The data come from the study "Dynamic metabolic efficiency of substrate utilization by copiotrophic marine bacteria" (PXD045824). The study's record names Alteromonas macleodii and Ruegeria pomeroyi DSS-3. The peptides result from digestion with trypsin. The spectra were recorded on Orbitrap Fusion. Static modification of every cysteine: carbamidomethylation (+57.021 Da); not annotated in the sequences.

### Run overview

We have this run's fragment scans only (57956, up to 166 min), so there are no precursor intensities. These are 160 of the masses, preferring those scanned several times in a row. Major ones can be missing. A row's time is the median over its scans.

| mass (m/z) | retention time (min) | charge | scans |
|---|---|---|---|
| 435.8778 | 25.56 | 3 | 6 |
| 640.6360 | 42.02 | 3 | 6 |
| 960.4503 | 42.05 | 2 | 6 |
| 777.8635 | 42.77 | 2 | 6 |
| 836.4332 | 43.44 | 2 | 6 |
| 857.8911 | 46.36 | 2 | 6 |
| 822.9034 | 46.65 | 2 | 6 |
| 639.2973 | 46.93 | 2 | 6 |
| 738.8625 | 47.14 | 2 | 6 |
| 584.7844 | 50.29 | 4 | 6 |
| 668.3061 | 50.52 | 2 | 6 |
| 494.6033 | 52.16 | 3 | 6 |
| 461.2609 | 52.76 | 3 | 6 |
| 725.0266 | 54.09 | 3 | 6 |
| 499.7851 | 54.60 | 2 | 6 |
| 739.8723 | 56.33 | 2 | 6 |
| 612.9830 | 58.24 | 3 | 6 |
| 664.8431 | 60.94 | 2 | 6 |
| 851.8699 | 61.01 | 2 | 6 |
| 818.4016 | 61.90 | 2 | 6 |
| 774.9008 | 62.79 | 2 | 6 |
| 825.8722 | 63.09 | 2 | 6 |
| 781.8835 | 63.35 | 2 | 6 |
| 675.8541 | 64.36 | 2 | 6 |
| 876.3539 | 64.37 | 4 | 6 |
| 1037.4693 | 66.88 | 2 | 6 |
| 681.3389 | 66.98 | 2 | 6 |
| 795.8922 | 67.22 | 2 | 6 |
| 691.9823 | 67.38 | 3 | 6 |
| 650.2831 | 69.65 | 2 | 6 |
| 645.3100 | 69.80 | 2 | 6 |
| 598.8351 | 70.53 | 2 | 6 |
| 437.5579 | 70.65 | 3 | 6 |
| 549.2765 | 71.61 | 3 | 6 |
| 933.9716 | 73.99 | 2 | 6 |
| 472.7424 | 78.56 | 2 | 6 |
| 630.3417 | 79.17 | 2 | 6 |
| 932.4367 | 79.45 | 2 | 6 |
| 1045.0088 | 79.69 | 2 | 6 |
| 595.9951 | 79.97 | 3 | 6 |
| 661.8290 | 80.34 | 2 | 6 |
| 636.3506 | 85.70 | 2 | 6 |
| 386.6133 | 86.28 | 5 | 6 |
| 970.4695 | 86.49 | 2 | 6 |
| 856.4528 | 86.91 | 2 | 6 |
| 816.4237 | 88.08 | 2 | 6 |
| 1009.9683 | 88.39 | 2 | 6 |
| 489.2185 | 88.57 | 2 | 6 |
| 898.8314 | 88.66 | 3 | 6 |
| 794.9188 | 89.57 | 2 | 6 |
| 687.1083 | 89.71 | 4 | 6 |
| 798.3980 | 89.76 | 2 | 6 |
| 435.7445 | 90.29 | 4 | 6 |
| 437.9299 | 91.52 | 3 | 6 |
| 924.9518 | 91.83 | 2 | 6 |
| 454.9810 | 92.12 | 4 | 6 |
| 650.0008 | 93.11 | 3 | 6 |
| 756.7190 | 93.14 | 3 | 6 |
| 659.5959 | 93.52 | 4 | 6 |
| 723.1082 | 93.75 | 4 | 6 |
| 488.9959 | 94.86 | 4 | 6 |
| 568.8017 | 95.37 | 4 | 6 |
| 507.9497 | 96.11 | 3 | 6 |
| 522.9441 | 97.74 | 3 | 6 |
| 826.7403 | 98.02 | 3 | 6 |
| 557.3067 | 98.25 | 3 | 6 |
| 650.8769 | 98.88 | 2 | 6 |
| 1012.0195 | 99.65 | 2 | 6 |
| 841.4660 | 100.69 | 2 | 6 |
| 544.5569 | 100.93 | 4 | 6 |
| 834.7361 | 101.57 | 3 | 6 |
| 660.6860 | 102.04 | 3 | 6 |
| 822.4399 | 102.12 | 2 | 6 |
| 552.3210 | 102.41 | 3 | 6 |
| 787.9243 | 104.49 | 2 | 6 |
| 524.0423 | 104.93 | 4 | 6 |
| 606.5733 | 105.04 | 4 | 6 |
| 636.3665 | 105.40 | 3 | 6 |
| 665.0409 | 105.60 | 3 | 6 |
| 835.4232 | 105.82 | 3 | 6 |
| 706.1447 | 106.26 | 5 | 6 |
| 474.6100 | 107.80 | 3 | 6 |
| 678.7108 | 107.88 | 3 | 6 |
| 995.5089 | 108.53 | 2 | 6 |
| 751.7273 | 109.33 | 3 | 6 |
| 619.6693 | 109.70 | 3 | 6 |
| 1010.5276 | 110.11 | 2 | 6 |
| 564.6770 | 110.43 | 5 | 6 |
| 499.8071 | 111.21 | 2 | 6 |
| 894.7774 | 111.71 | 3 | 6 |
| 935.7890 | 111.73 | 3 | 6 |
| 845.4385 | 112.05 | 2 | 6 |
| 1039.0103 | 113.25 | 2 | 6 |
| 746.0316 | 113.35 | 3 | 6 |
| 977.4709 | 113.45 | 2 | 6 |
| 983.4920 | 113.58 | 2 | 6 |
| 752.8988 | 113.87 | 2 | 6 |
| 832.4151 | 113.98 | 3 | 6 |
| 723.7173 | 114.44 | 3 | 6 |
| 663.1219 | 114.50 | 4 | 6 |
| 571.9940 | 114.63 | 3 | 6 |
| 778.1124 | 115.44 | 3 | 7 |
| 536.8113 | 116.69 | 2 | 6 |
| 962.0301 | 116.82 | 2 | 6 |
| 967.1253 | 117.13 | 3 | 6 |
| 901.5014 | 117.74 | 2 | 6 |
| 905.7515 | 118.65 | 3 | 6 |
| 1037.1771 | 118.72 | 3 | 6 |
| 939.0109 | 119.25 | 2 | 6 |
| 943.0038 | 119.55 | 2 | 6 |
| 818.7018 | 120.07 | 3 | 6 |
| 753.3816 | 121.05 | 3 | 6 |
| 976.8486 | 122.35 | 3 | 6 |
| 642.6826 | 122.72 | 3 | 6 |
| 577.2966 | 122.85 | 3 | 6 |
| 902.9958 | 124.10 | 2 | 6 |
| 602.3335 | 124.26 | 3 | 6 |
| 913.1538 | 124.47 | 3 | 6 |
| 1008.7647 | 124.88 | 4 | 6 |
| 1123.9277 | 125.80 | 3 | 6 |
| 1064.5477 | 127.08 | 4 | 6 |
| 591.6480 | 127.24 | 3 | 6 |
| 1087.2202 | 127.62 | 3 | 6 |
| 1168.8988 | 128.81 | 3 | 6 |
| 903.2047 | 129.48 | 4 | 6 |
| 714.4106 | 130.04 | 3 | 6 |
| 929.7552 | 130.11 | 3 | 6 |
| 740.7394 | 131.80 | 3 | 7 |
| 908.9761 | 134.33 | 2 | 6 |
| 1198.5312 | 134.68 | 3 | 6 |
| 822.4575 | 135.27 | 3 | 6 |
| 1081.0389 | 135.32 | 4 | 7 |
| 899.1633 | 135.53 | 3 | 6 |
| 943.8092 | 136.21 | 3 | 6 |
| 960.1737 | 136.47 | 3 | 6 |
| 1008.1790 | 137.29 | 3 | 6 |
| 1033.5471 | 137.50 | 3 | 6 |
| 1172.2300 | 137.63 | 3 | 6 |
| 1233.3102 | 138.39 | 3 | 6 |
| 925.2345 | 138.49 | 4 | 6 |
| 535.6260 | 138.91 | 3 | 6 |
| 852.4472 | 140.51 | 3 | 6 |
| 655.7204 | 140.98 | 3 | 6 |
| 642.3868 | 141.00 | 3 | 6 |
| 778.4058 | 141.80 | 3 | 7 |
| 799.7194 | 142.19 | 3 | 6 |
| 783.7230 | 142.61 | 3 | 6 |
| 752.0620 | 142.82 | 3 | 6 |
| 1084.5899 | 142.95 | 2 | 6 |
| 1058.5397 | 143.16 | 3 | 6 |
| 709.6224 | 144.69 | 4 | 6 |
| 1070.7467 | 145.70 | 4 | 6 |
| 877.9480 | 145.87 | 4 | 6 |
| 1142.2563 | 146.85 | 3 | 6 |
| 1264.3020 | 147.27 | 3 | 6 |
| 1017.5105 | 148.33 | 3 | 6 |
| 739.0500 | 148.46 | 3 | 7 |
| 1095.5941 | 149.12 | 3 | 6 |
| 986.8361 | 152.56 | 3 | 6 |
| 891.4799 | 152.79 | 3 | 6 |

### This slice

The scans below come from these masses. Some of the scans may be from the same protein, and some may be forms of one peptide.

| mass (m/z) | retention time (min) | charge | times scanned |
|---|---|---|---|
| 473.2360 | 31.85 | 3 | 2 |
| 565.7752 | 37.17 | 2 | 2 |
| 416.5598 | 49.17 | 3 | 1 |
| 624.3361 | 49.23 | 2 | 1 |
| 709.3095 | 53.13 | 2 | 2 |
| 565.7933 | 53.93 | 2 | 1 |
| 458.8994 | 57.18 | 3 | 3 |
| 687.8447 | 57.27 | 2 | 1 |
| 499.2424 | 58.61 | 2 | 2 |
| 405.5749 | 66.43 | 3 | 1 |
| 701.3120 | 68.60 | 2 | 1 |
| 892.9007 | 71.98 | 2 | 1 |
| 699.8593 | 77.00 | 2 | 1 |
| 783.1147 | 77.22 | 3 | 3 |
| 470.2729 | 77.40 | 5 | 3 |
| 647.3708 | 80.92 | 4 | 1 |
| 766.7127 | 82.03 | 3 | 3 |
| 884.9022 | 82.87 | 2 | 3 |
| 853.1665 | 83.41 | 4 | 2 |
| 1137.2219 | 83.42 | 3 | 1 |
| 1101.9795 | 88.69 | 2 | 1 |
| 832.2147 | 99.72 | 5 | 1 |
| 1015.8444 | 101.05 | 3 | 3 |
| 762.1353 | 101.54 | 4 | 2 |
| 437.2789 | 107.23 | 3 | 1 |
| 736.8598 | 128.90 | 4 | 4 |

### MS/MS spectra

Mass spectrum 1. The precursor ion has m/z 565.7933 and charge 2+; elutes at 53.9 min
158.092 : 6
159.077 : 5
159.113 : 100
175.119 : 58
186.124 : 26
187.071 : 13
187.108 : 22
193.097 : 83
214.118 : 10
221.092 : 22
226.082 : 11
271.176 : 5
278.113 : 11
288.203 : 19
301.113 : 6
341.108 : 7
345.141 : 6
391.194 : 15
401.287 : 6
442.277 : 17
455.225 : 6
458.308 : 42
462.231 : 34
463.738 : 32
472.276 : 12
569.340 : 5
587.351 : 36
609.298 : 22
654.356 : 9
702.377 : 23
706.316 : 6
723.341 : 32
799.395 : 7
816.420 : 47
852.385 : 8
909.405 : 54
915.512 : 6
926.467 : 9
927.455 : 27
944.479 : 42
Suggested sequence: SVQNDEGLIR, probability 0.99
Peak annotations:
ion	m/z
y1 +R	175.119
y2 +I	288.203
y3 +L	401.287
y4 +G	458.308
y5 +E	587.351
y6 +D	702.377
y7 +N	816.420
y8 +Q	944.479
b2 +SV	187.108
y1-NH3	158.092
y2-NH3	271.176
y5-H2O	569.340
y7-NH3	799.395
y8-H2O	926.467
y8-NH3	927.455
y8-H2O(2+)	463.738
a2	159.113
int(EG-CO)	159.077
int(EG)	187.071
Likely interfering peptide: GYGENFATDR [z=2] - b2 221.092, b3 278.113, y3 391.194, y4 462.231, y5 609.298, y6 723.341, y7 852.385, y8 909.405

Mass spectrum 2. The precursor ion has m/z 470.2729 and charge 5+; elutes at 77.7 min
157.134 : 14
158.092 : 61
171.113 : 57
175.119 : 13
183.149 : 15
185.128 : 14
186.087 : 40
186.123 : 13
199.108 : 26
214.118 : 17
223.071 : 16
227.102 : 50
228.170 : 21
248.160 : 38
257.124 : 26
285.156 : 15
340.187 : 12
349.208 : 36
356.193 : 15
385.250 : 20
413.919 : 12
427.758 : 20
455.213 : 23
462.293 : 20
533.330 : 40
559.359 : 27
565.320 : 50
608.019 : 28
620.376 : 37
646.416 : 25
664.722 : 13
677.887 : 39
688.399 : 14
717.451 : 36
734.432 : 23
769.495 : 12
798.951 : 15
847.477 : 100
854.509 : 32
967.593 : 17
Suggested sequence: AVNAAVKPEIDSGKLHALALTTK, probability 0.99
Peak annotations:
ion	m/z
y2 +TK	248.160
y3 +T	349.208
y4 +L	462.293
y5 +A	533.330
y6 +L	646.416
y7 +A	717.451
y8 +H	854.509
y8(2+)	427.758
y9 +L	967.593
y12(2+) +SGK	620.376
y12(3+)	413.919
y13(2+) +D	677.887
y14(2+) +I	734.432
y15(2+) +E	798.951
y16(2+) +P	847.477
y16(3+)	565.320
y17(3+) +K	608.019
y19(3+) +AV	664.722
y20(3+) +A	688.399
b2 +AV	171.113
b3 +N	285.156
b4 +A	356.193
int(AL-CO)	157.134
int(NA-CO)	158.092
int(AL)	185.128
int(NA)	186.087
int(GK)	186.123
int(PE-CO)	199.108
int(VN)	214.118
int(PE)	227.102
int(VK)	228.170
int(NAA)	257.124
int(PEI)	340.187
int(PEID)	455.213

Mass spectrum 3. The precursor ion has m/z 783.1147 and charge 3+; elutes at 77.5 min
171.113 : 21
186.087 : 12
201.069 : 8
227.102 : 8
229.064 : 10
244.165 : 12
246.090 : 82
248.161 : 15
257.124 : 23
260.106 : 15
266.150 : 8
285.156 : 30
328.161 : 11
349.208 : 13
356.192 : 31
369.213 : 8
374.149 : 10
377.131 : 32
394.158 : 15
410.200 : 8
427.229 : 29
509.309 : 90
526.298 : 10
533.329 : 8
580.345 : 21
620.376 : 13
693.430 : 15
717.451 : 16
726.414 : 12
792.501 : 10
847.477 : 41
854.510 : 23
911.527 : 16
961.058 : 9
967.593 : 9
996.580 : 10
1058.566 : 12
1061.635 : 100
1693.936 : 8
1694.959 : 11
Same neutral mass as scan 2, at another charge and at about the same time. Recurring here: that scan's y2, y3, y5, y7, y8, y9, y12(2+) and y16(2+).
Suggested sequence: AVNAAVKPEIDSGKLHALALTTK, probability 0.99
Peak annotations:
ion	m/z
y2 +TK	248.161
y3 +T	349.208
y5 +AL	533.329
y7 +AL	717.451
y8 +H	854.510
y9 +L	967.593
y12(2+) +SGK	620.376
y16	1693.936
y16(2+)	847.477
y17(2+) +K	911.527
y18(2+) +V	961.058
y19(2+) +A	996.580
y21(3+) +NA	726.414
b2 +AV	171.113
b3 +N	285.156
b4 +A	356.192
b5 +A	427.229
b6 +V	526.298
b5-NH3	410.200
int(NAA)	257.124
Likely interfering peptide: MNMQPTAVIAPPAPK [z=2] - y2 244.165, b2 246.090, b3 377.131, y5 509.309, y6 580.345, y7 693.430, y8 792.501, y11 1061.635

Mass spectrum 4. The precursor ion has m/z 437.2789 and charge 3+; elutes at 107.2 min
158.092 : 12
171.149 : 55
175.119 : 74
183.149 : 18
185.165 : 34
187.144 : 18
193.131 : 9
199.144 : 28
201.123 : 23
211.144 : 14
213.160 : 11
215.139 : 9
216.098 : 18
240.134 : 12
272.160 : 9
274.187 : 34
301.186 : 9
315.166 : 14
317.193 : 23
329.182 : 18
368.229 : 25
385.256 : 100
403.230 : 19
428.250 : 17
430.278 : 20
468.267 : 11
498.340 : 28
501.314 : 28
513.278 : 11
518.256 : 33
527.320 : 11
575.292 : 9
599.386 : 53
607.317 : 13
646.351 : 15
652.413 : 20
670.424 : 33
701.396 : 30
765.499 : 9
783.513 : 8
Suggested sequence: VVLSGALATLPLR, probability 0.99
Peak annotations:
ion	m/z
y1 +R	175.119
y3 +PL	385.256
y3(2+)	193.131
y4 +L	498.340
y5 +T	599.386
y6 +A	670.424
y7 +L	783.513
b2 +VV	199.144
b6	527.320
y1-NH3	158.092
y3-NH3	368.229
y6-H2O	652.413
y7-H2O	765.499
a2	171.149
int(LP-CO)	183.149
int(VL-CO)	185.165
int(TL-CO)	187.144
int(LS)	201.123
int(LP)	211.144
int(VL)	213.160
int(TL)	215.139
int(SGA)	216.098
int(LSGA)	329.182
Likely interfering peptide: TGLIELGQALAAR [z=3] - b3 272.160, y3 317.193, y4 430.278, y5 501.314

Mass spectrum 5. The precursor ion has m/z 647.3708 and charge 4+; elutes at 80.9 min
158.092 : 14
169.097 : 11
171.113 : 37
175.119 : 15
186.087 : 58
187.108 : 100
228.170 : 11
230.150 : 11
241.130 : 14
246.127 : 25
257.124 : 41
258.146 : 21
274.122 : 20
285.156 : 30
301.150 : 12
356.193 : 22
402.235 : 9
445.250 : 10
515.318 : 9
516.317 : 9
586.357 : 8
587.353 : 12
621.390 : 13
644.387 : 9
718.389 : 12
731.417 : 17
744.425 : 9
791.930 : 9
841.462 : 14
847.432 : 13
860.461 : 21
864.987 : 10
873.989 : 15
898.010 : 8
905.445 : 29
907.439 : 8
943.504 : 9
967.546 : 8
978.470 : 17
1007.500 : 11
Against scan 2, the neutral mass is about 239.13 Da heavier. Recurring here: that scan's b2, b3 and b4. Moved by the same mass, divided by the ion's charge: that scan's y19(3+) to 744.425 (y22(3+) here).
Suggested sequence: AVNAAVKPEIDSGKLHALALTTKAPA, probability 0.60
Peak annotations:
ion	m/z
y2 +PA	187.108
y3 +A	258.146
y22(3+)	744.425
b2 +AV	171.113
b3 +N	285.156
b4 +A	356.193
y2-H2O	169.097
y15-NH3(2+)	731.417
int(NAA)	257.124
int(TTKA)	402.235

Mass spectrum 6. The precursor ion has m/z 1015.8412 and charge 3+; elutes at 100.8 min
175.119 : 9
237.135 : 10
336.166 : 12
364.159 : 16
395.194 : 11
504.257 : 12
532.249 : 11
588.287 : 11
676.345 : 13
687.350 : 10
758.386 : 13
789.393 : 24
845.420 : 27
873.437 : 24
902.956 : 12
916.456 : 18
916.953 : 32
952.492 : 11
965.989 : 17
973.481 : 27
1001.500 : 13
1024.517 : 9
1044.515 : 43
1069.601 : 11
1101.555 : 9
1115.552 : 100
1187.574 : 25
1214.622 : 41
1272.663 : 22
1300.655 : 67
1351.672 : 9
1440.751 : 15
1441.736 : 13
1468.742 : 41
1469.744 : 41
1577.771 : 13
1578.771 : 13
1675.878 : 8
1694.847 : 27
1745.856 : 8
Suggested sequence: YSILDREFYIPAPEHVAAQSAVNNQGR, probability 0.99
Peak annotations:
ion	m/z
y1 +R	175.119
y5	588.287
y6 +V	687.350
y7 +A	758.386
y8 +S	845.420
y9 +Q	973.481
y10 +A	1044.515
y11 +A	1115.552
y12 +V	1214.622
y13 +H	1351.672
y13(2+)	676.345
y15 +PE	1577.771
y15(2+)	789.393
y17 +PA	1745.856
y17(2+)	873.437
y26(2+)	1441.736
b8	1024.517
b9 +Y	1187.574
b10 +I	1300.655
b12 +PA	1468.742
b14 +PE	1694.847
b15(2+) +H	916.456
b16(2+) +V	965.989
b17(2+) +A	1001.500
a10	1272.663
a12	1440.751
int(HV)	237.135
int(PEH)	364.159
int(PAPE)	395.194
int(PAPEH)	532.249
b15(2+) isotope	916.953
b12 isotope	1469.744
y15 isotope	1578.771

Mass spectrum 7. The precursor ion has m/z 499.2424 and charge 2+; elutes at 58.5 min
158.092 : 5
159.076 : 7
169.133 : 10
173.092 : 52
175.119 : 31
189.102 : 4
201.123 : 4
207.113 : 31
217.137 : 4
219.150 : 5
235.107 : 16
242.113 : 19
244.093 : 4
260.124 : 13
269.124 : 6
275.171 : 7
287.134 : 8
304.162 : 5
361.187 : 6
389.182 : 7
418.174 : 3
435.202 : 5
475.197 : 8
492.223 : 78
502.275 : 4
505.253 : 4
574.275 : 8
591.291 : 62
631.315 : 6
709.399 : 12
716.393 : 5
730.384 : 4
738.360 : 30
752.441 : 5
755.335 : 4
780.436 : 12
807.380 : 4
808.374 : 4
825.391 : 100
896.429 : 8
Suggested sequence: TASFVGMER, probability 0.99
Peak annotations:
ion	m/z
y1 +R	175.119
y2 +E	304.162
y3 +M	435.202
y4 +G	492.223
y5 +V	591.291
y6 +F	738.360
y7 +S	825.391
y8 +A	896.429
b2 +TA	173.092
b3 +S	260.124
y1-NH3	158.092
y2-NH3	287.134
y3-NH3	418.174
y4-NH3	475.197
y7-H2O	807.380
b3-H2O	242.113
b4-H2O	389.182
int(AS)	159.076
int(SF-CO)	207.113
int(SF)	235.107

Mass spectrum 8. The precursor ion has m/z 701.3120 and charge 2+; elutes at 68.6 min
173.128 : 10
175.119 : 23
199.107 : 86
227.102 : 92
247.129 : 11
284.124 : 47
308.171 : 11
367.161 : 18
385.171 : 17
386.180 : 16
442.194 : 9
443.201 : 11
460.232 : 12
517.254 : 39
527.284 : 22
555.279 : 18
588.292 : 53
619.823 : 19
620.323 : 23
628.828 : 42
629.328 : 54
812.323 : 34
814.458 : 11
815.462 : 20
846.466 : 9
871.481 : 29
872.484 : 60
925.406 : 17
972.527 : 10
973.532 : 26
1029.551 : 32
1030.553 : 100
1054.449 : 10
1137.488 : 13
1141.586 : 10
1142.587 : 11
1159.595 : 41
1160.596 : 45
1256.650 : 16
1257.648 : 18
Suggested sequence: VAHMDEEIETVE, probability 0.90
Peak annotations:
ion	m/z
y2 +VE	247.129
b3 +VAH	308.171
b7	812.323
b8 +I	925.406
b9 +E	1054.449
b10-H2O	1137.488

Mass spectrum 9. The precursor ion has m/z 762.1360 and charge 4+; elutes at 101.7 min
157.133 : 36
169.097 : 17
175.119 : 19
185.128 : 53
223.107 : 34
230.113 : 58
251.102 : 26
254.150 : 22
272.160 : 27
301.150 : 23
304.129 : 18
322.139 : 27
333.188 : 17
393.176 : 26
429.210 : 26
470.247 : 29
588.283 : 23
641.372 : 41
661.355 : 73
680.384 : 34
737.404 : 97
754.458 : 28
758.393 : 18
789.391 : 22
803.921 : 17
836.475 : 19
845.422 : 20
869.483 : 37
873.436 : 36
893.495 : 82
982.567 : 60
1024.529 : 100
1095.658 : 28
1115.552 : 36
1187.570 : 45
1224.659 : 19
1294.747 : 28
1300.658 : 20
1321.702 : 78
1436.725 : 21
Same neutral mass as scan 6, in a different charge state. The peaks in common include scan 6's b10, y1, y5, y7, y8, y11, y15(2+) and y17(2+).
Suggested sequence: YSILDREFYIPAPEHVAAQSAVNNQGR, probability 0.90
Peak annotations:
ion	m/z
y1 +R	175.119
y5	588.283
y7 +AV	758.393
y8 +S	845.422
y11 +AAQ	1115.552
y15(2+)	789.391
y17(2+) +PA	873.436
b2 +YS	251.102
b9	1187.570
b10 +I	1300.658
a2	223.107
Likely interfering peptide: IASYATAGLDPSIMGVGPIHASR [z=3] - b2 185.128, b3 272.160, y3 333.188, y4 470.247, y6 680.384, y7 737.404, y8 836.475, y9 893.495, y10 1024.529, y13 1321.702, y14 1436.725

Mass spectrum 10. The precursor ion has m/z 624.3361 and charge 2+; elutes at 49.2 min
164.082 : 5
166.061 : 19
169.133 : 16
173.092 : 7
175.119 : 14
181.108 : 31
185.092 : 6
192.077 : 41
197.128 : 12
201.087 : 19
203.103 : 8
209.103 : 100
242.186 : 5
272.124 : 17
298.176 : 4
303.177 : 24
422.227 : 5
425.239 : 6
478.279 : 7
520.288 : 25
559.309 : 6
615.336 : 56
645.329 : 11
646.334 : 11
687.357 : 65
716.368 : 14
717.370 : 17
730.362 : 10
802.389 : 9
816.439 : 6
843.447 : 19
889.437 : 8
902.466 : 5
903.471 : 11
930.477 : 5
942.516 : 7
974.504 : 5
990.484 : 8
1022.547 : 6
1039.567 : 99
Suggested sequence: AHPVLDHGFVR, probability 0.99
Peak annotations:
ion	m/z
y1 +R	175.119
y4 +GFV	478.279
y5 +H	615.336
y6 +D	730.362
y7 +L	843.447
y7(2+)	422.227
y8 +V	942.516
y9 +P	1039.567
y9(2+)	520.288
b2 +AH	209.103
y9-NH3	1022.547
a2	181.108
int(PV-CO)	169.133
int(PV)	197.128
int(PVLD)	425.239
Likely interfering peptide: AEAASVAGAVDQR [z=2] - b2 201.087, b3 272.124, y2 303.177, y6 645.329, y7 716.368, y9 902.466

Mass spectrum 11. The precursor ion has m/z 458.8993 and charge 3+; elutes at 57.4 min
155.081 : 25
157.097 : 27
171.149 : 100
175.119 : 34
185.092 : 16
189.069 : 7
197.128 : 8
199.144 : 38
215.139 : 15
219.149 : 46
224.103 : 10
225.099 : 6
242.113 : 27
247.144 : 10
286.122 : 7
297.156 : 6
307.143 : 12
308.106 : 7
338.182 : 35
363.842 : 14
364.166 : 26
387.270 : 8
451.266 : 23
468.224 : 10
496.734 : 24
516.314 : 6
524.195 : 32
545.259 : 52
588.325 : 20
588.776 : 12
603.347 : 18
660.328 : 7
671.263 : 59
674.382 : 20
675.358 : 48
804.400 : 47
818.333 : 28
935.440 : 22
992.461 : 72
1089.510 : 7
Suggested sequence: VVSPGMESHLYR, probability 0.99
Peak annotations:
ion	m/z
y1 +R	175.119
y2 +Y	338.182
y3 +L	451.266
y4 +H	588.325
y5 +S	675.358
y6 +E	804.400
y7 +M	935.440
y7(2+)	468.224
y8 +G	992.461
y8(2+)	496.734
y9 +P	1089.510
y9(2+)	545.259
y9(3+)	363.842
y10(2+) +S	588.776
b2 +VV	199.144
a2	171.149
int(PG)	155.081
int(SP-CO)	157.097
int(SP)	185.092
int(GM)	189.069
int(SPG-H2O)	224.103
int(SH)	225.099
int(SPG)	242.113
int(PGM)	286.122

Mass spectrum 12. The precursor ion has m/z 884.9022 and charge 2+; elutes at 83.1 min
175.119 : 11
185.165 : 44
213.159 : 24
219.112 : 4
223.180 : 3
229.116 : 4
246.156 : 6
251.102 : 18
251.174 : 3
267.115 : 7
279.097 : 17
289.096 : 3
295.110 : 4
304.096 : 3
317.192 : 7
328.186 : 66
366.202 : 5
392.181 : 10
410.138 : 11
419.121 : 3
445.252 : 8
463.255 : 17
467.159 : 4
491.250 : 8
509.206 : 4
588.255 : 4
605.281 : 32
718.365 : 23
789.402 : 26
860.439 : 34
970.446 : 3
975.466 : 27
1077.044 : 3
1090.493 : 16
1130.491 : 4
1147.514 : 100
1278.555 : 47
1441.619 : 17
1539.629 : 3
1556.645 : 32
Suggested sequence: VIDYMGDDAAICQAAR, probability 0.99
Peak annotations:
ion	m/z
y1 +R	175.119
y2 +A	246.156
y3 +A	317.192
y4 +Q	445.252
y5 +C	605.281
y6 +I	718.365
y7 +A	789.402
y8 +A	860.439
y9 +D	975.466
y10 +D	1090.493
y11 +G	1147.514
y12 +M	1278.555
y13 +Y	1441.619
y14 +D	1556.645
b2 +VI	213.159
b3 +D	328.186
b4 +Y	491.250
y5-NH3	588.255
y11-NH3	1130.491
y14-NH3	1539.629
a2	185.165
a4	463.255
int(ID)	229.116
int(DY-CO)	251.102
int(YM-CO)	267.115
int(DY)	279.097
int(CQ)	289.096
int(YM)	295.110
int(MGD)	304.096
int(IDY)	392.181
int(DYM)	410.138
int(MGDD)	419.121
int(DYMG)	467.159

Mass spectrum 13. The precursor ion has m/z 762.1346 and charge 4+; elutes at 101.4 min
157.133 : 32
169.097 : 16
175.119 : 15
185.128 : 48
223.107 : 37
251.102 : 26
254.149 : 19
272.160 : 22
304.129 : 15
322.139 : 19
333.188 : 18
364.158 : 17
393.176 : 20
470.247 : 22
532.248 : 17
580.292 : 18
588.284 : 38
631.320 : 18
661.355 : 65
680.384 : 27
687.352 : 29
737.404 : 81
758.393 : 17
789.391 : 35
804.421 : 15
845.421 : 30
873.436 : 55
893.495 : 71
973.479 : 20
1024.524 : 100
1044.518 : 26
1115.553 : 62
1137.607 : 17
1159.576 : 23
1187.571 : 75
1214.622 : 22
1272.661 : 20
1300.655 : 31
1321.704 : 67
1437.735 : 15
The same precursor as scan 9 and at about the same time. The peaks in common include scan 9's b10, y1, y5, y7, y8, y11, y15(2+) and y17(2+).
Suggested sequence: YSILDREFYIPAPEHVAAQSAVNNQGR, probability 0.99
Peak annotations:
ion	m/z
y1 +R	175.119
y5	588.284
y6 +V	687.352
y7 +A	758.393
y8 +S	845.421
y9 +Q	973.479
y10 +A	1044.518
y11 +A	1115.553
y12 +V	1214.622
y15(2+) +PEH	789.391
y17(2+) +PA	873.436
b2 +YS	251.102
b9	1187.571
b10 +I	1300.655
a2	223.107
a9	1159.576
a10	1272.661
int(PA)	169.097
int(PEH)	364.158
int(PAPEH)	532.248
int(PAPEHV)	631.320
Likely interfering peptide: IASYATAGLDPSIMGVGPIHASR [z=3] - b2 185.128, b3 272.160, y3 333.188, y4 470.247, y6 680.384, y7 737.404, y9 893.495, y13 1321.704

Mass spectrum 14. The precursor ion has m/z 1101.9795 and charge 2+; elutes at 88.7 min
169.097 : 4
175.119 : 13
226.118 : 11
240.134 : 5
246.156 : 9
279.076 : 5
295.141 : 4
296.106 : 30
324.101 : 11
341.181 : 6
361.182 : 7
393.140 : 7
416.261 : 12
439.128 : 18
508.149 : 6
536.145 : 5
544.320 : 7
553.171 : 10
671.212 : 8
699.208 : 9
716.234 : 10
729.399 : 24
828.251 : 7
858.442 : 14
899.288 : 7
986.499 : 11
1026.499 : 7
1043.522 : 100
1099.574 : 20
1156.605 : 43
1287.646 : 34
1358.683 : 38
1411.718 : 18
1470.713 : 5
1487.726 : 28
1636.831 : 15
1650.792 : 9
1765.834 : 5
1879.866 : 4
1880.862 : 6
Suggested sequence: CYDNYEAMIGQEGQQGLAR, probability 0.99
Peak annotations:
ion	m/z
y1 +R	175.119
y2 +A	246.156
y4 +GL	416.261
y5 +Q	544.320
y7 +GQ	729.399
y8 +E	858.442
y9 +Q	986.499
y10 +G	1043.522
y11 +I	1156.605
y12 +M	1287.646
y13 +A	1358.683
y14 +E	1487.726
y15 +Y	1650.792
y17 +DN	1879.866
b2 +CY	324.101
b3 +D	439.128
b4 +N	553.171
b5 +Y	716.234
y10-NH3	1026.499
b4-NH3	536.145
b5-NH3	699.208
b6-NH3	828.251
b7-NH3	899.288
a2	296.106
int(YDN)	393.140
y17 isotope	1880.862
Likely interfering peptide: LSQGTTLGGDVPVTPAATPQPSQPQTELAVGER [z=3] - y3 361.182, y10 1099.574, y13 1411.718, y15 1636.831

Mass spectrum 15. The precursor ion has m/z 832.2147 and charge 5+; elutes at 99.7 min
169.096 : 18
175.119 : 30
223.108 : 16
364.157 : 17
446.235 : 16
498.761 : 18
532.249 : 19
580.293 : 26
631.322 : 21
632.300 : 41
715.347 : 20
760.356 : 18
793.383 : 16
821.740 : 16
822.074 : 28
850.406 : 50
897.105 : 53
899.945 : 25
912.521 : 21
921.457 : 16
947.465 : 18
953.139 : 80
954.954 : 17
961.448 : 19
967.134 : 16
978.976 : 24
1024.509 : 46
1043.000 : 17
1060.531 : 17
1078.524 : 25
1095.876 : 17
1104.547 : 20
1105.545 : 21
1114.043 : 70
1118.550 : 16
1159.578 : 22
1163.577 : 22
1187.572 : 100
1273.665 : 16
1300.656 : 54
Compared with scan 9, this peptide measures about 1111.52 Da heavier. Shared peaks include scan 9's b9, b10 and y1.
Suggested sequence: YSILDREFYIPAPEHVAAQSAVNNQGRGEALQGEEAAR, probability 0.90
Peak annotations:
ion	m/z
y1 +R	175.119
y4 +EAA	446.235
y6 +GE	632.300
y7 +Q	760.356
y15(2+)	793.383
y16(2+) +N	850.406
y17(2+) +V	899.945
y19(2+) +SA	978.976
y20(2+) +Q	1043.000
y21(2+) +A	1078.524
y22(2+) +A	1114.043
y23(2+) +V	1163.577
y24(3+) +H	821.740
y26(3+) +PE	897.105
y28(3+) +PA	953.139
b8	1024.509
b9 +Y	1187.572
b10 +I	1300.656
a2	223.108
a9	1159.578
int(PA)	169.096
int(PAPEH)	532.249
int(PAPEHV)	631.322
y24(3+) isotope	822.074

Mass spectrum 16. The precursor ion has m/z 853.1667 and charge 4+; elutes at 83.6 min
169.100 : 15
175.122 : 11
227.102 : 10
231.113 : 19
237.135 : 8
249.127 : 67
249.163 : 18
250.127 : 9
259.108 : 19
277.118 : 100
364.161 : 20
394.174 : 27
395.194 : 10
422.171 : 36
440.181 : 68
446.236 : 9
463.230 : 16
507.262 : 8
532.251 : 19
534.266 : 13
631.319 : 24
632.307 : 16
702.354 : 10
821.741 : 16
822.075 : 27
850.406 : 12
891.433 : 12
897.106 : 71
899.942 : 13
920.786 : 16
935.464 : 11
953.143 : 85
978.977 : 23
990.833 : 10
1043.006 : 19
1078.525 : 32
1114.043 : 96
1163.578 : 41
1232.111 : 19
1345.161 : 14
Against scan 15, this peptide measures about 747.40 Da lighter. The peaks in common include that scan's y19(2+), y20(2+), y21(2+), y22(2+), y23(2+), y24(3+), y26(3+) and y28(3+). Shifted by that mass: that scan's b8 to 277.118 (b2 here), b9 to 440.181 (b3 here).
Suggested sequence: EFYIPAPEHVAAQSAVNNQGRGEALQGEEAAR, probability 0.99
Peak annotations:
ion	m/z
y1 +R	175.122
y4 +EAA	446.236
y16(2+)	850.406
y17(2+) +V	899.942
y18(2+) +A	935.464
y19(2+) +S	978.977
y20(2+) +Q	1043.006
y21(2+) +A	1078.525
y22(2+) +A	1114.043
y23(2+) +V	1163.578
y24(2+) +H	1232.111
y24(3+)	821.741
y26(2+) +PE	1345.161
y26(3+)	897.106
y27(3+) +A	920.786
y28(3+) +P	953.143
y29(3+) +I	990.833
b2 +EF	277.118
b3 +Y	440.181
y17-NH3(2+)	891.433
b2-H2O	259.108
b3-H2O	422.171
a2	249.127
int(PE)	227.102
int(HV)	237.135
int(PEH)	364.161
int(PAPE)	395.194
int(PEHV)	463.230
int(PAPEH)	532.251
int(PEHVA)	534.266
int(PAPEHV)	631.319
y24(3+) isotope	822.075

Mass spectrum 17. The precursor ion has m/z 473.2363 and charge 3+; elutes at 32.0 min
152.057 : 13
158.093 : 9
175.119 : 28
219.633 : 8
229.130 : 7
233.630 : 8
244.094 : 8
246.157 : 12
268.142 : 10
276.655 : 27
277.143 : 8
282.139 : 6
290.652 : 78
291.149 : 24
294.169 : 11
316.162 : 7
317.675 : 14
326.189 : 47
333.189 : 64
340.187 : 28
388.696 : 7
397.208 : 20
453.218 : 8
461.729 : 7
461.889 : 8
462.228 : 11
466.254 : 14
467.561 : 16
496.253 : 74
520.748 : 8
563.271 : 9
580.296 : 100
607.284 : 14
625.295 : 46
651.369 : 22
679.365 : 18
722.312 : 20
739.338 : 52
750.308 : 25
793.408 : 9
Suggested sequence: HRTANVNEYSAR, probability 0.99
Peak annotations:
ion	m/z
y1 +R	175.119
y2 +A	246.157
y3 +S	333.189
y4 +Y	496.253
y5 +E	625.295
y6 +N	739.338
b2 +HR	294.169
b4 +TA	466.254
b4(2+)	233.630
b5 +N	580.296
b5(2+)	290.652
b6 +V	679.365
b6(2+)	340.187
b7 +N	793.408
b7(2+)	397.208
b8(2+) +E	461.729
y1-NH3	158.093
y2-NH3	229.130
y3-NH3	316.162
y5-H2O	607.284
y6-NH3	722.312
b2-NH3	277.143
b5-NH3	563.271
b5-NH3(2+)	282.139
b7-NH3(2+)	388.696
b8-NH3(2+)	453.218
a6	651.369
precursor-NH3(3+)	467.561
int(NE)	244.094

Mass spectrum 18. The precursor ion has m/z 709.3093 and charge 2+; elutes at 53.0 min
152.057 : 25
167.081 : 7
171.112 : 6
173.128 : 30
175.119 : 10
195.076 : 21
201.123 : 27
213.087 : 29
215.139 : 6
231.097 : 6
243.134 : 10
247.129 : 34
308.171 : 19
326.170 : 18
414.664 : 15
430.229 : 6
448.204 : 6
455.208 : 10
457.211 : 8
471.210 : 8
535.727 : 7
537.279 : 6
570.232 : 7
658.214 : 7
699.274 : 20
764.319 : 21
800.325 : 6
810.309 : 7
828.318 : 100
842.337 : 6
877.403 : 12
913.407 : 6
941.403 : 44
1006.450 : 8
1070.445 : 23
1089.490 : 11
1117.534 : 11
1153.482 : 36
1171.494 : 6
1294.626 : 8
Against scan 8, the neutral mass is about 15.99 Da heavier. Recurring here: scan 8's b3 and y2. Moved by the same mass: that scan's b7 to 828.318, b8 to 941.403, b9 to 1070.445.
Suggested sequence: VAHM(+15.99)DEEIETVE, probability 0.99
Peak annotations:
ion	m/z
y2 +VE	247.129
b2 +VA	171.112
b3 +H	308.171
b4 +M(+15.99)	455.208
b5 +D	570.232
b6 +E	699.274
b7 +E	828.318
b7(2+)	414.664
b8 +I	941.403
b8(2+)	471.210
b9 +E	1070.445
b9(2+)	535.727
b10 +T	1171.494
b7-CH4SO	764.319
b7-H2O	810.309
b8-CH4SO	877.403
b9-CH4SO	1006.450
b10-H2O	1153.482
a7	800.325
a8	913.407
int(TV-CO)	173.128
int(TV)	201.123
int(ET-H2O)	213.087
int(EI-CO)	215.139
int(ET)	231.097
int(EI)	243.134

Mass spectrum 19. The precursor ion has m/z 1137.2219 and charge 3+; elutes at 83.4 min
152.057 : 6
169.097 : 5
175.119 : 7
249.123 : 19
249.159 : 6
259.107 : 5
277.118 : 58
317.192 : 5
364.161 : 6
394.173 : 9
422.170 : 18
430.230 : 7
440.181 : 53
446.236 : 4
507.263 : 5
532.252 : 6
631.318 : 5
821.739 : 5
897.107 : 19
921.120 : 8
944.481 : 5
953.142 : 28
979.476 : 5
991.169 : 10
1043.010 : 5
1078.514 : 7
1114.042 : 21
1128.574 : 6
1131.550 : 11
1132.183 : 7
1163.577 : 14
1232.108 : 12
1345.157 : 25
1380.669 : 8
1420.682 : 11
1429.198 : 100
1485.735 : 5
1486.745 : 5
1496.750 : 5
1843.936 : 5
The same neutral mass as scan 16, at another charge and at about the same time. The peaks in common include that scan's y1, y4, y20(2+), y21(2+), y22(2+), y23(2+), y24(2+) and y26(2+).
Suggested sequence: EFYIPAPEHVAAQSAVNNQGRGEALQGEEAAR, probability 0.90
Peak annotations:
ion	m/z
y1 +R	175.119
y3 +AA	317.192
y4 +E	446.236
y9	944.481
y20(2+)	1043.010
y21(2+) +A	1078.514
y22(2+) +A	1114.042
y23(2+) +V	1163.577
y24(2+) +H	1232.108
y26(2+) +PE	1345.157
y27(2+) +A	1380.669
y28(2+) +P	1429.198
y29(2+) +I	1485.735
b2 +EF	277.118
b3 +Y	440.181
y28-NH3(2+)	1420.682
b2-H2O	259.107
b3-H2O	422.170
a2	249.123
precursor-NH3(3+)	1131.550
int(PA)	169.097
int(PEH)	364.161
int(PAPEH)	532.252
int(PAPEHV)	631.318

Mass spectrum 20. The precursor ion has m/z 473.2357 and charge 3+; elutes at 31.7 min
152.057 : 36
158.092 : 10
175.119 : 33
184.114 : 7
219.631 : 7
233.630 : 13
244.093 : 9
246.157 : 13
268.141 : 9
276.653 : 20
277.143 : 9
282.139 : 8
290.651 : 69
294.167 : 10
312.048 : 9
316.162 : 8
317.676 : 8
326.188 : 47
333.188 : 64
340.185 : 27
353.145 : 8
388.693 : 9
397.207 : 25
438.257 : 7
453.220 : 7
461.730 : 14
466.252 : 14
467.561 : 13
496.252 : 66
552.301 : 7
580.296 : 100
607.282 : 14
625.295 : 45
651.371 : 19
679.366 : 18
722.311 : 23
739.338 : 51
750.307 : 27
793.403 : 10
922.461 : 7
The same precursor as scan 17 and at about the same time. Shared peaks include scan 17's b7(2+), b8(2+), y1, y2, y3, y4, y5 and y6.
Suggested sequence: HRTANVNEYSAR, probability 0.99
Peak annotations:
ion	m/z
y1 +R	175.119
y2 +A	246.157
y3 +S	333.188
y4 +Y	496.252
y5 +E	625.295
y6 +N	739.338
b2 +HR	294.167
b4 +TA	466.252
b4(2+)	233.630
b5 +N	580.296
b5(2+)	290.651
b6 +V	679.366
b6(2+)	340.185
b7 +N	793.403
b7(2+)	397.207
b8(2+) +E	461.730
y1-NH3	158.092
y3-NH3	316.162
y5-H2O	607.282
y6-NH3	722.311
b2-NH3	277.143
b5-NH3(2+)	282.139
b7-NH3(2+)	388.693
b8-NH3(2+)	453.220
a4	438.257
a5	552.301
a6	651.371
precursor-NH3(3+)	467.561
int(NE)	244.093

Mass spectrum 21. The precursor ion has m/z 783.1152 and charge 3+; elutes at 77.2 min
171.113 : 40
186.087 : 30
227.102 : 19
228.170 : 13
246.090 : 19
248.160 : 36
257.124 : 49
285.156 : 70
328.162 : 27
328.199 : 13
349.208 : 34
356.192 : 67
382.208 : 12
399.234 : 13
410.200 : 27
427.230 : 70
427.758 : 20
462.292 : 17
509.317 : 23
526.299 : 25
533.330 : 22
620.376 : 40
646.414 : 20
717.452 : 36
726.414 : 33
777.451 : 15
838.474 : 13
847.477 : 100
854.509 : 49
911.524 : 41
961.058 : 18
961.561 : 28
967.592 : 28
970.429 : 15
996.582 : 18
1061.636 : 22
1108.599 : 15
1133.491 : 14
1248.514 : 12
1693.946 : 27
Same precursor as scan 3 and at about the same time. The peaks in common include scan 3's y9, y12(2+), y16, y16(2+), y17(2+), y18(2+), y19(2+) and y21(3+).
Suggested sequence: AVNAAVKPEIDSGKLHALALTTK, probability 0.99
Peak annotations:
ion	m/z
y2 +TK	248.160
y3 +T	349.208
y4 +L	462.292
y5 +A	533.330
y6 +L	646.414
y7 +A	717.452
y8 +H	854.509
y8(2+)	427.758
y9 +L	967.592
y12(2+) +SGK	620.376
y16	1693.946
y16(2+)	847.477
y17(2+) +K	911.524
y18(2+) +V	961.058
y19(2+) +A	996.582
y21(3+) +NA	726.414
b2 +AV	171.113
b3 +N	285.156
b4 +A	356.192
b5 +A	427.230
b6 +V	526.299
b11	1108.599
y16-H2O(2+)	838.474
b5-NH3	410.200
a4	328.199
a5	399.234
int(NA)	186.087
int(PE)	227.102
int(VK)	228.170
int(NAA)	257.124
y18(2+) isotope	961.561

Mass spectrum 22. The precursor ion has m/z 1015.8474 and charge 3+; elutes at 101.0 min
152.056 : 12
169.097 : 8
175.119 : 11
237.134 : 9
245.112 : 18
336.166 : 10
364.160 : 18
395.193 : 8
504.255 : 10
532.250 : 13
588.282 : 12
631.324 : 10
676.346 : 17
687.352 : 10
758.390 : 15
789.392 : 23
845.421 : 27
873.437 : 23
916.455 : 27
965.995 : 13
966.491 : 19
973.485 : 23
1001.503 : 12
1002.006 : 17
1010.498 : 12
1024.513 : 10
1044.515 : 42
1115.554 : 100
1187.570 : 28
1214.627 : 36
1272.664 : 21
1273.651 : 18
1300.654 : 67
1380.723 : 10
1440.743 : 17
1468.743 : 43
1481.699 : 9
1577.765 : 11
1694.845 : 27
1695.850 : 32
Same neutral mass as scan 9, at another charge. Shared peaks include scan 9's b10, y1, y5, y7, y8, y11, y15(2+) and y17(2+).
Suggested sequence: YSILDREFYIPAPEHVAAQSAVNNQGR, probability 0.99
Peak annotations:
ion	m/z
y1 +R	175.119
y5	588.282
y6 +V	687.352
y7 +A	758.390
y8 +S	845.421
y9 +Q	973.485
y10 +A	1044.515
y11 +A	1115.554
y12 +V	1214.627
y13(2+) +H	676.346
y15 +PE	1577.765
y15(2+)	789.392
y17(2+) +PA	873.437
b8	1024.513
b9 +Y	1187.570
b10 +I	1300.654
b12 +PA	1468.743
b14 +PE	1694.845
b15(2+) +H	916.455
b16(2+) +V	965.995
b17(2+) +A	1001.503
a10	1272.664
a12	1440.743
int(PA)	169.097
int(HV)	237.134
int(PEH)	364.160
int(PAPE)	395.193
int(PAPEH)	532.250
int(PAPEHV)	631.324
b16(2+) isotope	966.491
b17(2+) isotope	1002.006
b14 isotope	1695.850

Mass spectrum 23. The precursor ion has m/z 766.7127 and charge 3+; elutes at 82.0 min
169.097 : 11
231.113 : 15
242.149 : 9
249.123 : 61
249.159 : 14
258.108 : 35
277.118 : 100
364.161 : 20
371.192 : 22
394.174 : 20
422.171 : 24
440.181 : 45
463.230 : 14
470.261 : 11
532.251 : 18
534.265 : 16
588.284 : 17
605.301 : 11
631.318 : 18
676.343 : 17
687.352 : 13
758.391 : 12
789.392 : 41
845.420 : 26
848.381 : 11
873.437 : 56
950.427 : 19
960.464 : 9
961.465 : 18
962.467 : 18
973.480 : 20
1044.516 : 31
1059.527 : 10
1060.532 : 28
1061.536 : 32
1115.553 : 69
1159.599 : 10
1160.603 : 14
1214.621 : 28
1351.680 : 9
Compared with scan 6, this peptide measures about 747.39 Da lighter. The peaks in common include that scan's y9, y10, y11, y12, y13, y13(2+), y15(2+) and y17(2+). Moved by the same mass: that scan's b9 to 440.181 (b3 here).
Suggested sequence: EFYIPAPEHVAAQSAVNNQGR, probability 0.99
Peak annotations:
ion	m/z
y5	588.284
y6 +V	687.352
y7 +A	758.391
y8 +S	845.420
y9 +Q	973.480
y10 +A	1044.516
y11 +A	1115.553
y12 +V	1214.621
y13 +H	1351.680
y13(2+)	676.343
y15(2+) +PE	789.392
y17(2+) +PA	873.437
b2 +EF	277.118
b3 +Y	440.181
b3-H2O	422.171
b18-NH3(2+)	961.465
a2	249.123
int(PA)	169.097
int(VAA)	242.149
int(PEH)	364.161
int(PEHV)	463.230
int(PAPEH)	532.251
int(PEHVA)	534.265
int(PEHVAA)	605.301
int(PAPEHV)	631.318

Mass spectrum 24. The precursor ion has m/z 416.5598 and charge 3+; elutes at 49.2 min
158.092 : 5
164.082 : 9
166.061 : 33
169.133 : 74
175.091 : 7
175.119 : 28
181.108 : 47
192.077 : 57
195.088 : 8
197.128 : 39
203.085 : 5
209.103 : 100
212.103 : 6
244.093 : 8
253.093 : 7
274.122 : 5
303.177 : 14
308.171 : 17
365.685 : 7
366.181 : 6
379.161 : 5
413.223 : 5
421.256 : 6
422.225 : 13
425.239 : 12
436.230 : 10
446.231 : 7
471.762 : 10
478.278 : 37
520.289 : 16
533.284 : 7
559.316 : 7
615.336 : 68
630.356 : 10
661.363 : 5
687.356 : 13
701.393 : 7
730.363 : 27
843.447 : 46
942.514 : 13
The same neutral mass as scan 10, at another charge and at about the same time. Recurring here: scan 10's y1, y4, y5, y6, y7, y7(2+), y8 and y9(2+).
Suggested sequence: AHPVLDHGFVR, probability 0.99
Peak annotations:
ion	m/z
y1 +R	175.119
y3 +FV	421.256
y4 +G	478.278
y5 +H	615.336
y5(2+)	308.171
y6 +D	730.363
y6(2+)	365.685
y7 +L	843.447
y7(2+)	422.225
y8 +V	942.514
y8(2+)	471.762
y9(2+) +P	520.289
b2 +AH	209.103
y1-NH3	158.092
y7-H2O(2+)	413.223
a2	181.108
int(PV-CO)	169.133
int(HG)	195.088
int(PV)	197.128
int(DH)	253.093
int(PVLD)	425.239

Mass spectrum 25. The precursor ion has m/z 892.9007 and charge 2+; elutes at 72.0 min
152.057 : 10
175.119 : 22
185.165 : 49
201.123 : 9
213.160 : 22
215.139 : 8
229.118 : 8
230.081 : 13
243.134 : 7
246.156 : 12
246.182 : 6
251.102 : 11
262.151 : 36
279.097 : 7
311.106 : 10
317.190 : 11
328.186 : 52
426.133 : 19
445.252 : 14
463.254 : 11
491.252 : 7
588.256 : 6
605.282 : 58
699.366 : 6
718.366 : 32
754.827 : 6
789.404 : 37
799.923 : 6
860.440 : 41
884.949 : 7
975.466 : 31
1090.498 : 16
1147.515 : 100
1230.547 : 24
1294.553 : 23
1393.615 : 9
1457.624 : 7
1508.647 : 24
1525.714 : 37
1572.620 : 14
Relative to scan 12, the neutral mass is about 16.00 Da heavier. Shared peaks include scan 12's y4, y5, y6, y7, y8, y9, y10 and y11. Moved by the same mass: scan 12's y12 to 1294.553, y13 to 1457.624.
Suggested sequence: VIDYM(+15.99)GDDAAICQAAR, probability 0.99
Peak annotations:
ion	m/z
y1 +R	175.119
y2 +A	246.156
y3 +A	317.190
y4 +Q	445.252
y5 +C	605.282
y6 +I	718.366
y7 +A	789.404
y8 +A	860.440
y9 +D	975.466
y10 +D	1090.498
y11 +G	1147.515
y12 +M(+15.99)	1294.553
y13 +Y	1457.624
b2 +VI	213.160
b3 +D	328.186
b4 +Y	491.252
y5-NH3	588.256
y12-CH4SO	1230.547
y13-CH4SO	1393.615
y14-CH4SO	1508.647
a2	185.165
a4	463.254
int(ID-CO)	201.123
int(ID)	229.118
int(DY-CO)	251.102
int(DY)	279.097
int(YM(+15.99))	311.106
int(DYM(+15.99))	426.133

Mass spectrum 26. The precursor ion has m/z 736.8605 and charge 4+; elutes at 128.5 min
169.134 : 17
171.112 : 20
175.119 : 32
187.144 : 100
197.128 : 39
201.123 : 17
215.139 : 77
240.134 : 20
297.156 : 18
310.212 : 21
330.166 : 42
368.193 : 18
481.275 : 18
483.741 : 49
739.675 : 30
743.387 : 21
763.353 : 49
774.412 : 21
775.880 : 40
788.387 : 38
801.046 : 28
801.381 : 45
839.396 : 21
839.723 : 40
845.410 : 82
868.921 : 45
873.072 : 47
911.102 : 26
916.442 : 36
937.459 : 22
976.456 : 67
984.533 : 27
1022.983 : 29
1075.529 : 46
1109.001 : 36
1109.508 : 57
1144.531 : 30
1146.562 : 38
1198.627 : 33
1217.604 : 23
Suggested sequence: ITITDLAGDGNHWAAEVVDESFRGQSR, probability 0.90
Peak annotations:
ion	m/z
y1 +R	175.119
y8(2+)	483.741
y14(2+)	775.880
y15(2+) +W	868.921
y16(2+) +H	937.459
y18(2+) +GN	1022.983
y20(2+) +GD	1109.001
y20(3+)	739.675
y21(2+) +A	1144.531
y21(3+)	763.353
y22(3+) +L	801.046
y23(3+) +D	839.396
y24(3+) +T	873.072
b2 +IT	215.139
b2-H2O	197.128
b3-H2O	310.212
a2	187.144
int(ITD)	330.166
y22(3+) isotope	801.381
y20(2+) isotope	1109.508

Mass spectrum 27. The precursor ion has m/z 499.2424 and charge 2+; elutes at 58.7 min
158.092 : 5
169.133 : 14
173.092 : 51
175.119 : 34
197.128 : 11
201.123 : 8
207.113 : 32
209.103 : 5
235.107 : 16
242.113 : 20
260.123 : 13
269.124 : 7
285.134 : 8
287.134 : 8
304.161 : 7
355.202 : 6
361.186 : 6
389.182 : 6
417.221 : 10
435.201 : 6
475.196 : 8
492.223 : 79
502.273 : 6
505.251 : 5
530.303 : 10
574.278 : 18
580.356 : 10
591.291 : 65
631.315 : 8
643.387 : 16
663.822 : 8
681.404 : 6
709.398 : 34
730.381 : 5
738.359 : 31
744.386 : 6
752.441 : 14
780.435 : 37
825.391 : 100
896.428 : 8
Same precursor as scan 7 and at about the same time. Recurring here: that scan's y1, y2, y3, y4, y5, y6, y7 and y8.
Suggested sequence: TASFVGMER, probability 0.99
Peak annotations:
ion	m/z
y1 +R	175.119
y2 +E	304.161
y3 +M	435.201
y4 +G	492.223
y5 +V	591.291
y6 +F	738.359
y7 +S	825.391
y8 +A	896.428
b2 +TA	173.092
b3 +S	260.123
y1-NH3	158.092
y2-NH3	287.134
y4-NH3	475.196
b3-H2O	242.113
b4-H2O	389.182
int(SF-CO)	207.113
int(SF)	235.107

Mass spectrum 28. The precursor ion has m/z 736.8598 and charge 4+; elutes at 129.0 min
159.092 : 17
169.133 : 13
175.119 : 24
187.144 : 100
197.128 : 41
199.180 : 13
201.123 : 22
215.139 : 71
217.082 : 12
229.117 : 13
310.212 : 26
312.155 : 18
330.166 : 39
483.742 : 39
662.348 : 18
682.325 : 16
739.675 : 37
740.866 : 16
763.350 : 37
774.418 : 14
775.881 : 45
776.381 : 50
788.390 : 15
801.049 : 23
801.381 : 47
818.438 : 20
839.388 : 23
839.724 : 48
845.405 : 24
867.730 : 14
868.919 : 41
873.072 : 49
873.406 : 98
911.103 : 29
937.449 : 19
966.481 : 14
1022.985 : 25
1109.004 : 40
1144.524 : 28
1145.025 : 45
Same precursor as scan 26. Recurring here: that scan's y18(2+), y20(2+), y20(3+), y21(2+), y21(3+), y22(3+), y23(3+) and y24(3+).
Suggested sequence: ITITDLAGDGNHWAAEVVDESFRGQSR, probability 0.90
Peak annotations:
ion	m/z
y1 +R	175.119
y8	966.481
y8(2+)	483.742
y14(2+)	775.881
y15(2+) +W	868.919
y16(2+) +H	937.449
y18(2+) +GN	1022.985
y18(3+)	682.325
y20(2+) +GD	1109.004
y20(3+)	739.675
y21(2+) +A	1144.524
y21(3+)	763.350
y22(3+) +L	801.049
y23(3+) +D	839.388
y24(3+) +T	873.072
b2 +IT	215.139
b2-H2O	197.128
b3-H2O	310.212
a2	187.144
int(DL-CO)	201.123
int(TD)	217.082
int(DL)	229.117
int(ITD-H2O)	312.155
int(ITD)	330.166
immonium W	159.092
y14(2+) isotope	776.381
y22(3+) isotope	801.381
y23(3+) isotope	839.724
y24(3+) isotope	873.406
y21(2+) isotope	1145.025

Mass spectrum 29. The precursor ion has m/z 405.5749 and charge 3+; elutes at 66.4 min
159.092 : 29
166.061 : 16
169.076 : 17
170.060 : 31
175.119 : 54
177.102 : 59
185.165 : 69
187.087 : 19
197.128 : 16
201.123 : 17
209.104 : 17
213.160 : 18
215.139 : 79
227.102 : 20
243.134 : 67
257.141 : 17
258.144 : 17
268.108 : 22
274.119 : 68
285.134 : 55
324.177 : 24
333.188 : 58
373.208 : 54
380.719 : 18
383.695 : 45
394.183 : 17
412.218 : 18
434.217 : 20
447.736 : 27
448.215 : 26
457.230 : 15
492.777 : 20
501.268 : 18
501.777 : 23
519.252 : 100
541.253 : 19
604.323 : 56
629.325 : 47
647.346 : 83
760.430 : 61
Suggested sequence: VLEILKADSAR, probability 0.99
Peak annotations:
ion	m/z
y1 +R	175.119
y3 +SA	333.188
y4 +D	448.215
y5 +A	519.252
y6 +K	647.346
y6(2+)	324.177
y7 +L	760.430
y7(2+)	380.719
y9(2+) +EI	501.777
b2 +VL	213.160
y9-H2O(2+)	492.777
a2	185.165
int(LE-CO)	215.139
int(LE)	243.134

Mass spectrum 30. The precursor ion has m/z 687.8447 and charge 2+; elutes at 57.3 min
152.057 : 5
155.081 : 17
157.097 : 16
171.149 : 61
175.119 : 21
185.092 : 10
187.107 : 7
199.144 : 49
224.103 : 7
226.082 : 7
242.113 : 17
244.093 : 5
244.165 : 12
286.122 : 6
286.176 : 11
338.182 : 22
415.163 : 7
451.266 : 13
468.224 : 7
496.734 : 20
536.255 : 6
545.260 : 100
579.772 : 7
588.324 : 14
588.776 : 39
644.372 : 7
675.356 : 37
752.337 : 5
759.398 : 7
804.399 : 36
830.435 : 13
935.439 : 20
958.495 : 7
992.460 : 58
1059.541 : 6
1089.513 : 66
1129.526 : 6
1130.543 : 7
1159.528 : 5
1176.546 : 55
Same neutral mass as scan 11, at another charge and at about the same time. Shared peaks include scan 11's y6, y7, y7(2+), y8, y8(2+), y9, y9(2+) and y10(2+).
Suggested sequence: VVSPGMESHLYR, probability 0.99
Peak annotations:
ion	m/z
y1 +R	175.119
y2 +Y	338.182
y3 +L	451.266
y4 +H	588.324
y5 +S	675.356
y6 +E	804.399
y7 +M	935.439
y7(2+)	468.224
y8 +G	992.460
y8(2+)	496.734
y9 +P	1089.513
y9(2+)	545.260
y10 +S	1176.546
y10(2+)	588.776
b2 +VV	199.144
b3 +S	286.176
y9-H2O(2+)	536.255
y10-NH3	1159.528
y10-H2O(2+)	579.772
a2	171.149
int(PG)	155.081
int(SP-CO)	157.097
int(SP)	185.092
int(VS)	187.107
int(SPG-H2O)	224.103
int(SPG)	242.113
int(PGM)	286.122
int(PGME)	415.163
Likely interfering peptide: ENATQADVEAVAR [z=2] - b2 244.093, y6 644.372, y7 759.398, y8 830.435, y9 958.495, y10 1059.541

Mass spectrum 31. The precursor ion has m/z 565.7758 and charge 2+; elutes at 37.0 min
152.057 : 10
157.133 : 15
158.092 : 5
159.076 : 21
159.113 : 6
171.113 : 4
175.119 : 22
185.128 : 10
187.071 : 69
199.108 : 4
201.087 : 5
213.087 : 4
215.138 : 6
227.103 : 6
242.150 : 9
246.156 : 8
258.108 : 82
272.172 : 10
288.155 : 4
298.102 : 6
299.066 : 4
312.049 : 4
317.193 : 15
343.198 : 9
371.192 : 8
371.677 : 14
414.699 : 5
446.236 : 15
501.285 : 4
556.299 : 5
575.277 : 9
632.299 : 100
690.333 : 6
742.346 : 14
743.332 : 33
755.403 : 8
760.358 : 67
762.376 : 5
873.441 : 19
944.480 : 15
Compared with scan 19, the neutral mass is about 2279.11 Da lighter. Recurring here: that scan's y1, y3, y4 and y9.
Suggested sequence: GEALQGEEAAR, probability 0.99
Peak annotations:
ion	m/z
y1 +R	175.119
y2 +A	246.156
y3 +A	317.193
y4 +E	446.236
y5 +E	575.277
y6 +G	632.299
y7 +Q	760.358
y8 +L	873.441
y9 +A	944.480
b2 +GE	187.071
b3 +A	258.108
b4 +L	371.192
y1-NH3	158.092
y7-H2O	742.346
y7-NH3	743.332
y7-H2O(2+)	371.677
a2	159.076
a4	343.198
int(AL-CO)	157.133
int(AL)	185.128
int(EA)	201.087
int(LQ)	242.150

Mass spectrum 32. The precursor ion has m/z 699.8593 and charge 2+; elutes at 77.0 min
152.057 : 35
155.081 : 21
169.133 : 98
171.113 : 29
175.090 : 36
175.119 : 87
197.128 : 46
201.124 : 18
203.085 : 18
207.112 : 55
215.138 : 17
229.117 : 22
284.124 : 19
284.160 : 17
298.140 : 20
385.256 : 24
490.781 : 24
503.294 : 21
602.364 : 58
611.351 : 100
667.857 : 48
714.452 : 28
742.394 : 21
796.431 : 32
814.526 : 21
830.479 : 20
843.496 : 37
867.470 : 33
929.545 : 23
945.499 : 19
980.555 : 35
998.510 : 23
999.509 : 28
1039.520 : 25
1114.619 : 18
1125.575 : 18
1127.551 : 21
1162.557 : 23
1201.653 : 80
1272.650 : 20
Suggested sequence: AM(+15.99)EAHEIEALIR, probability 0.90
Peak annotations:
ion	m/z
y1 +R	175.119
y6	714.452
y7 +E	843.496
y8 +H	980.555
y8(2+)	490.781
b2-CH4SO	155.081
b3-CH4SO	284.124
precursor-CH4SO(2+)	667.857
Likely interfering peptide: GIVEMAGQPEPLR [z=2] - b2 171.113, y3 385.256, y5 611.351, y7 796.431, y8 867.470, y9 998.510, y10 1127.551

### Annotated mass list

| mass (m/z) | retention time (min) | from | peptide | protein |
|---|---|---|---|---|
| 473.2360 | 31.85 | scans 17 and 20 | HRTANVNEYSAR | thyX |
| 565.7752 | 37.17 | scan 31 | GEALQGEEAAR | thyX |
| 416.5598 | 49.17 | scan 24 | AHPVLDHGFVR | thyX |
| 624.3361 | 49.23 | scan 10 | AHPVLDHGFVR | thyX |
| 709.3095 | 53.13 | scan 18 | VAHM(+15.99)DEEIETVE | ntrX |
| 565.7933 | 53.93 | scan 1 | SVQNDEGLIR | thyX |
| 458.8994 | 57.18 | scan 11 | VVSPGMESHLYR | thyX |
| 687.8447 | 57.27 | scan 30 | VVSPGMESHLYR | thyX |
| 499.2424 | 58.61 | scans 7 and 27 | TASFVGMER | ntrX |
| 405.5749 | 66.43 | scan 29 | VLEILKADSAR | thyX |
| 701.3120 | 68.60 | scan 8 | VAHMDEEIETVE | ntrX |
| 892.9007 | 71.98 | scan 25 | VIDYM(+15.99)GDDAAICQAAR | thyX |
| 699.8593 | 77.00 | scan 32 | AM(+15.99)EAHEIEALIR | BolA family protein (Q5LS99) |
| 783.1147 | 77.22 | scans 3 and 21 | AVNAAVKPEIDSGKLHALALTTK | BolA family protein (Q5LS99) |
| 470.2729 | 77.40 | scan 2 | AVNAAVKPEIDSGKLHALALTTK | BolA family protein (Q5LS99) |
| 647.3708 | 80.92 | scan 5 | AVNAAVKPEIDSGKLHALALTTKAPA (uncertain) | BolA family protein (Q5LS99), if the peptide is right |
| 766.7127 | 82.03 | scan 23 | EFYIPAPEHVAAQSAVNNQGR | thyX |
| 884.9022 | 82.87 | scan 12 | VIDYMGDDAAICQAAR | thyX |
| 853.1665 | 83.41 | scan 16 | EFYIPAPEHVAAQSAVNNQGRGEALQGEEAAR | thyX |
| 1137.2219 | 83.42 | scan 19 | EFYIPAPEHVAAQSAVNNQGRGEALQGEEAAR | thyX |
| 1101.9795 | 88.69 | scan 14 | CYDNYEAMIGQEGQQGLAR | thyX |
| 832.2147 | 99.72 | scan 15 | YSILDREFYIPAPEHVAAQSAVNNQGRGEALQGEEAAR | thyX |
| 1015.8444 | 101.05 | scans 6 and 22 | YSILDREFYIPAPEHVAAQSAVNNQGR | thyX |
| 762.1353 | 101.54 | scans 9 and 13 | YSILDREFYIPAPEHVAAQSAVNNQGR | thyX |
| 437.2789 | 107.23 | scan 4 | VVLSGALATLPLR | ntrX |
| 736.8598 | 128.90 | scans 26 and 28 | ITITDLAGDGNHWAAEVVDESFRGQSR | BolA family protein (Q5LS99) |

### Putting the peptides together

- Scans 1, 6, 9, 10, 11, 12, 13, 14, 15, 16, 17, 19, 20, 22, 23, 24, 25, 29, 30 and 31: 12 peptides of Flavin-dependent thymidylate synthase (thyX, Q5LTY7). These scans cover residues 24-62, 71-80 and 113-192 of its 302 residues.
- Scans 2, 3, 21, 26, 28 and 32: 3 peptides of BolA family protein (SPO1869, Q5LS99). These scans cover residues 2-13, 21-47 and 53-75 of its 78 residues. Scan 5 may belong here too.
- Scans 4, 7, 8, 18 and 27: 3 peptides of Nif-specific regulatory protein (ntrX, Q5LRP0). These scans cover residues 392-404, 429-437 and 459-470 of its 470 residues.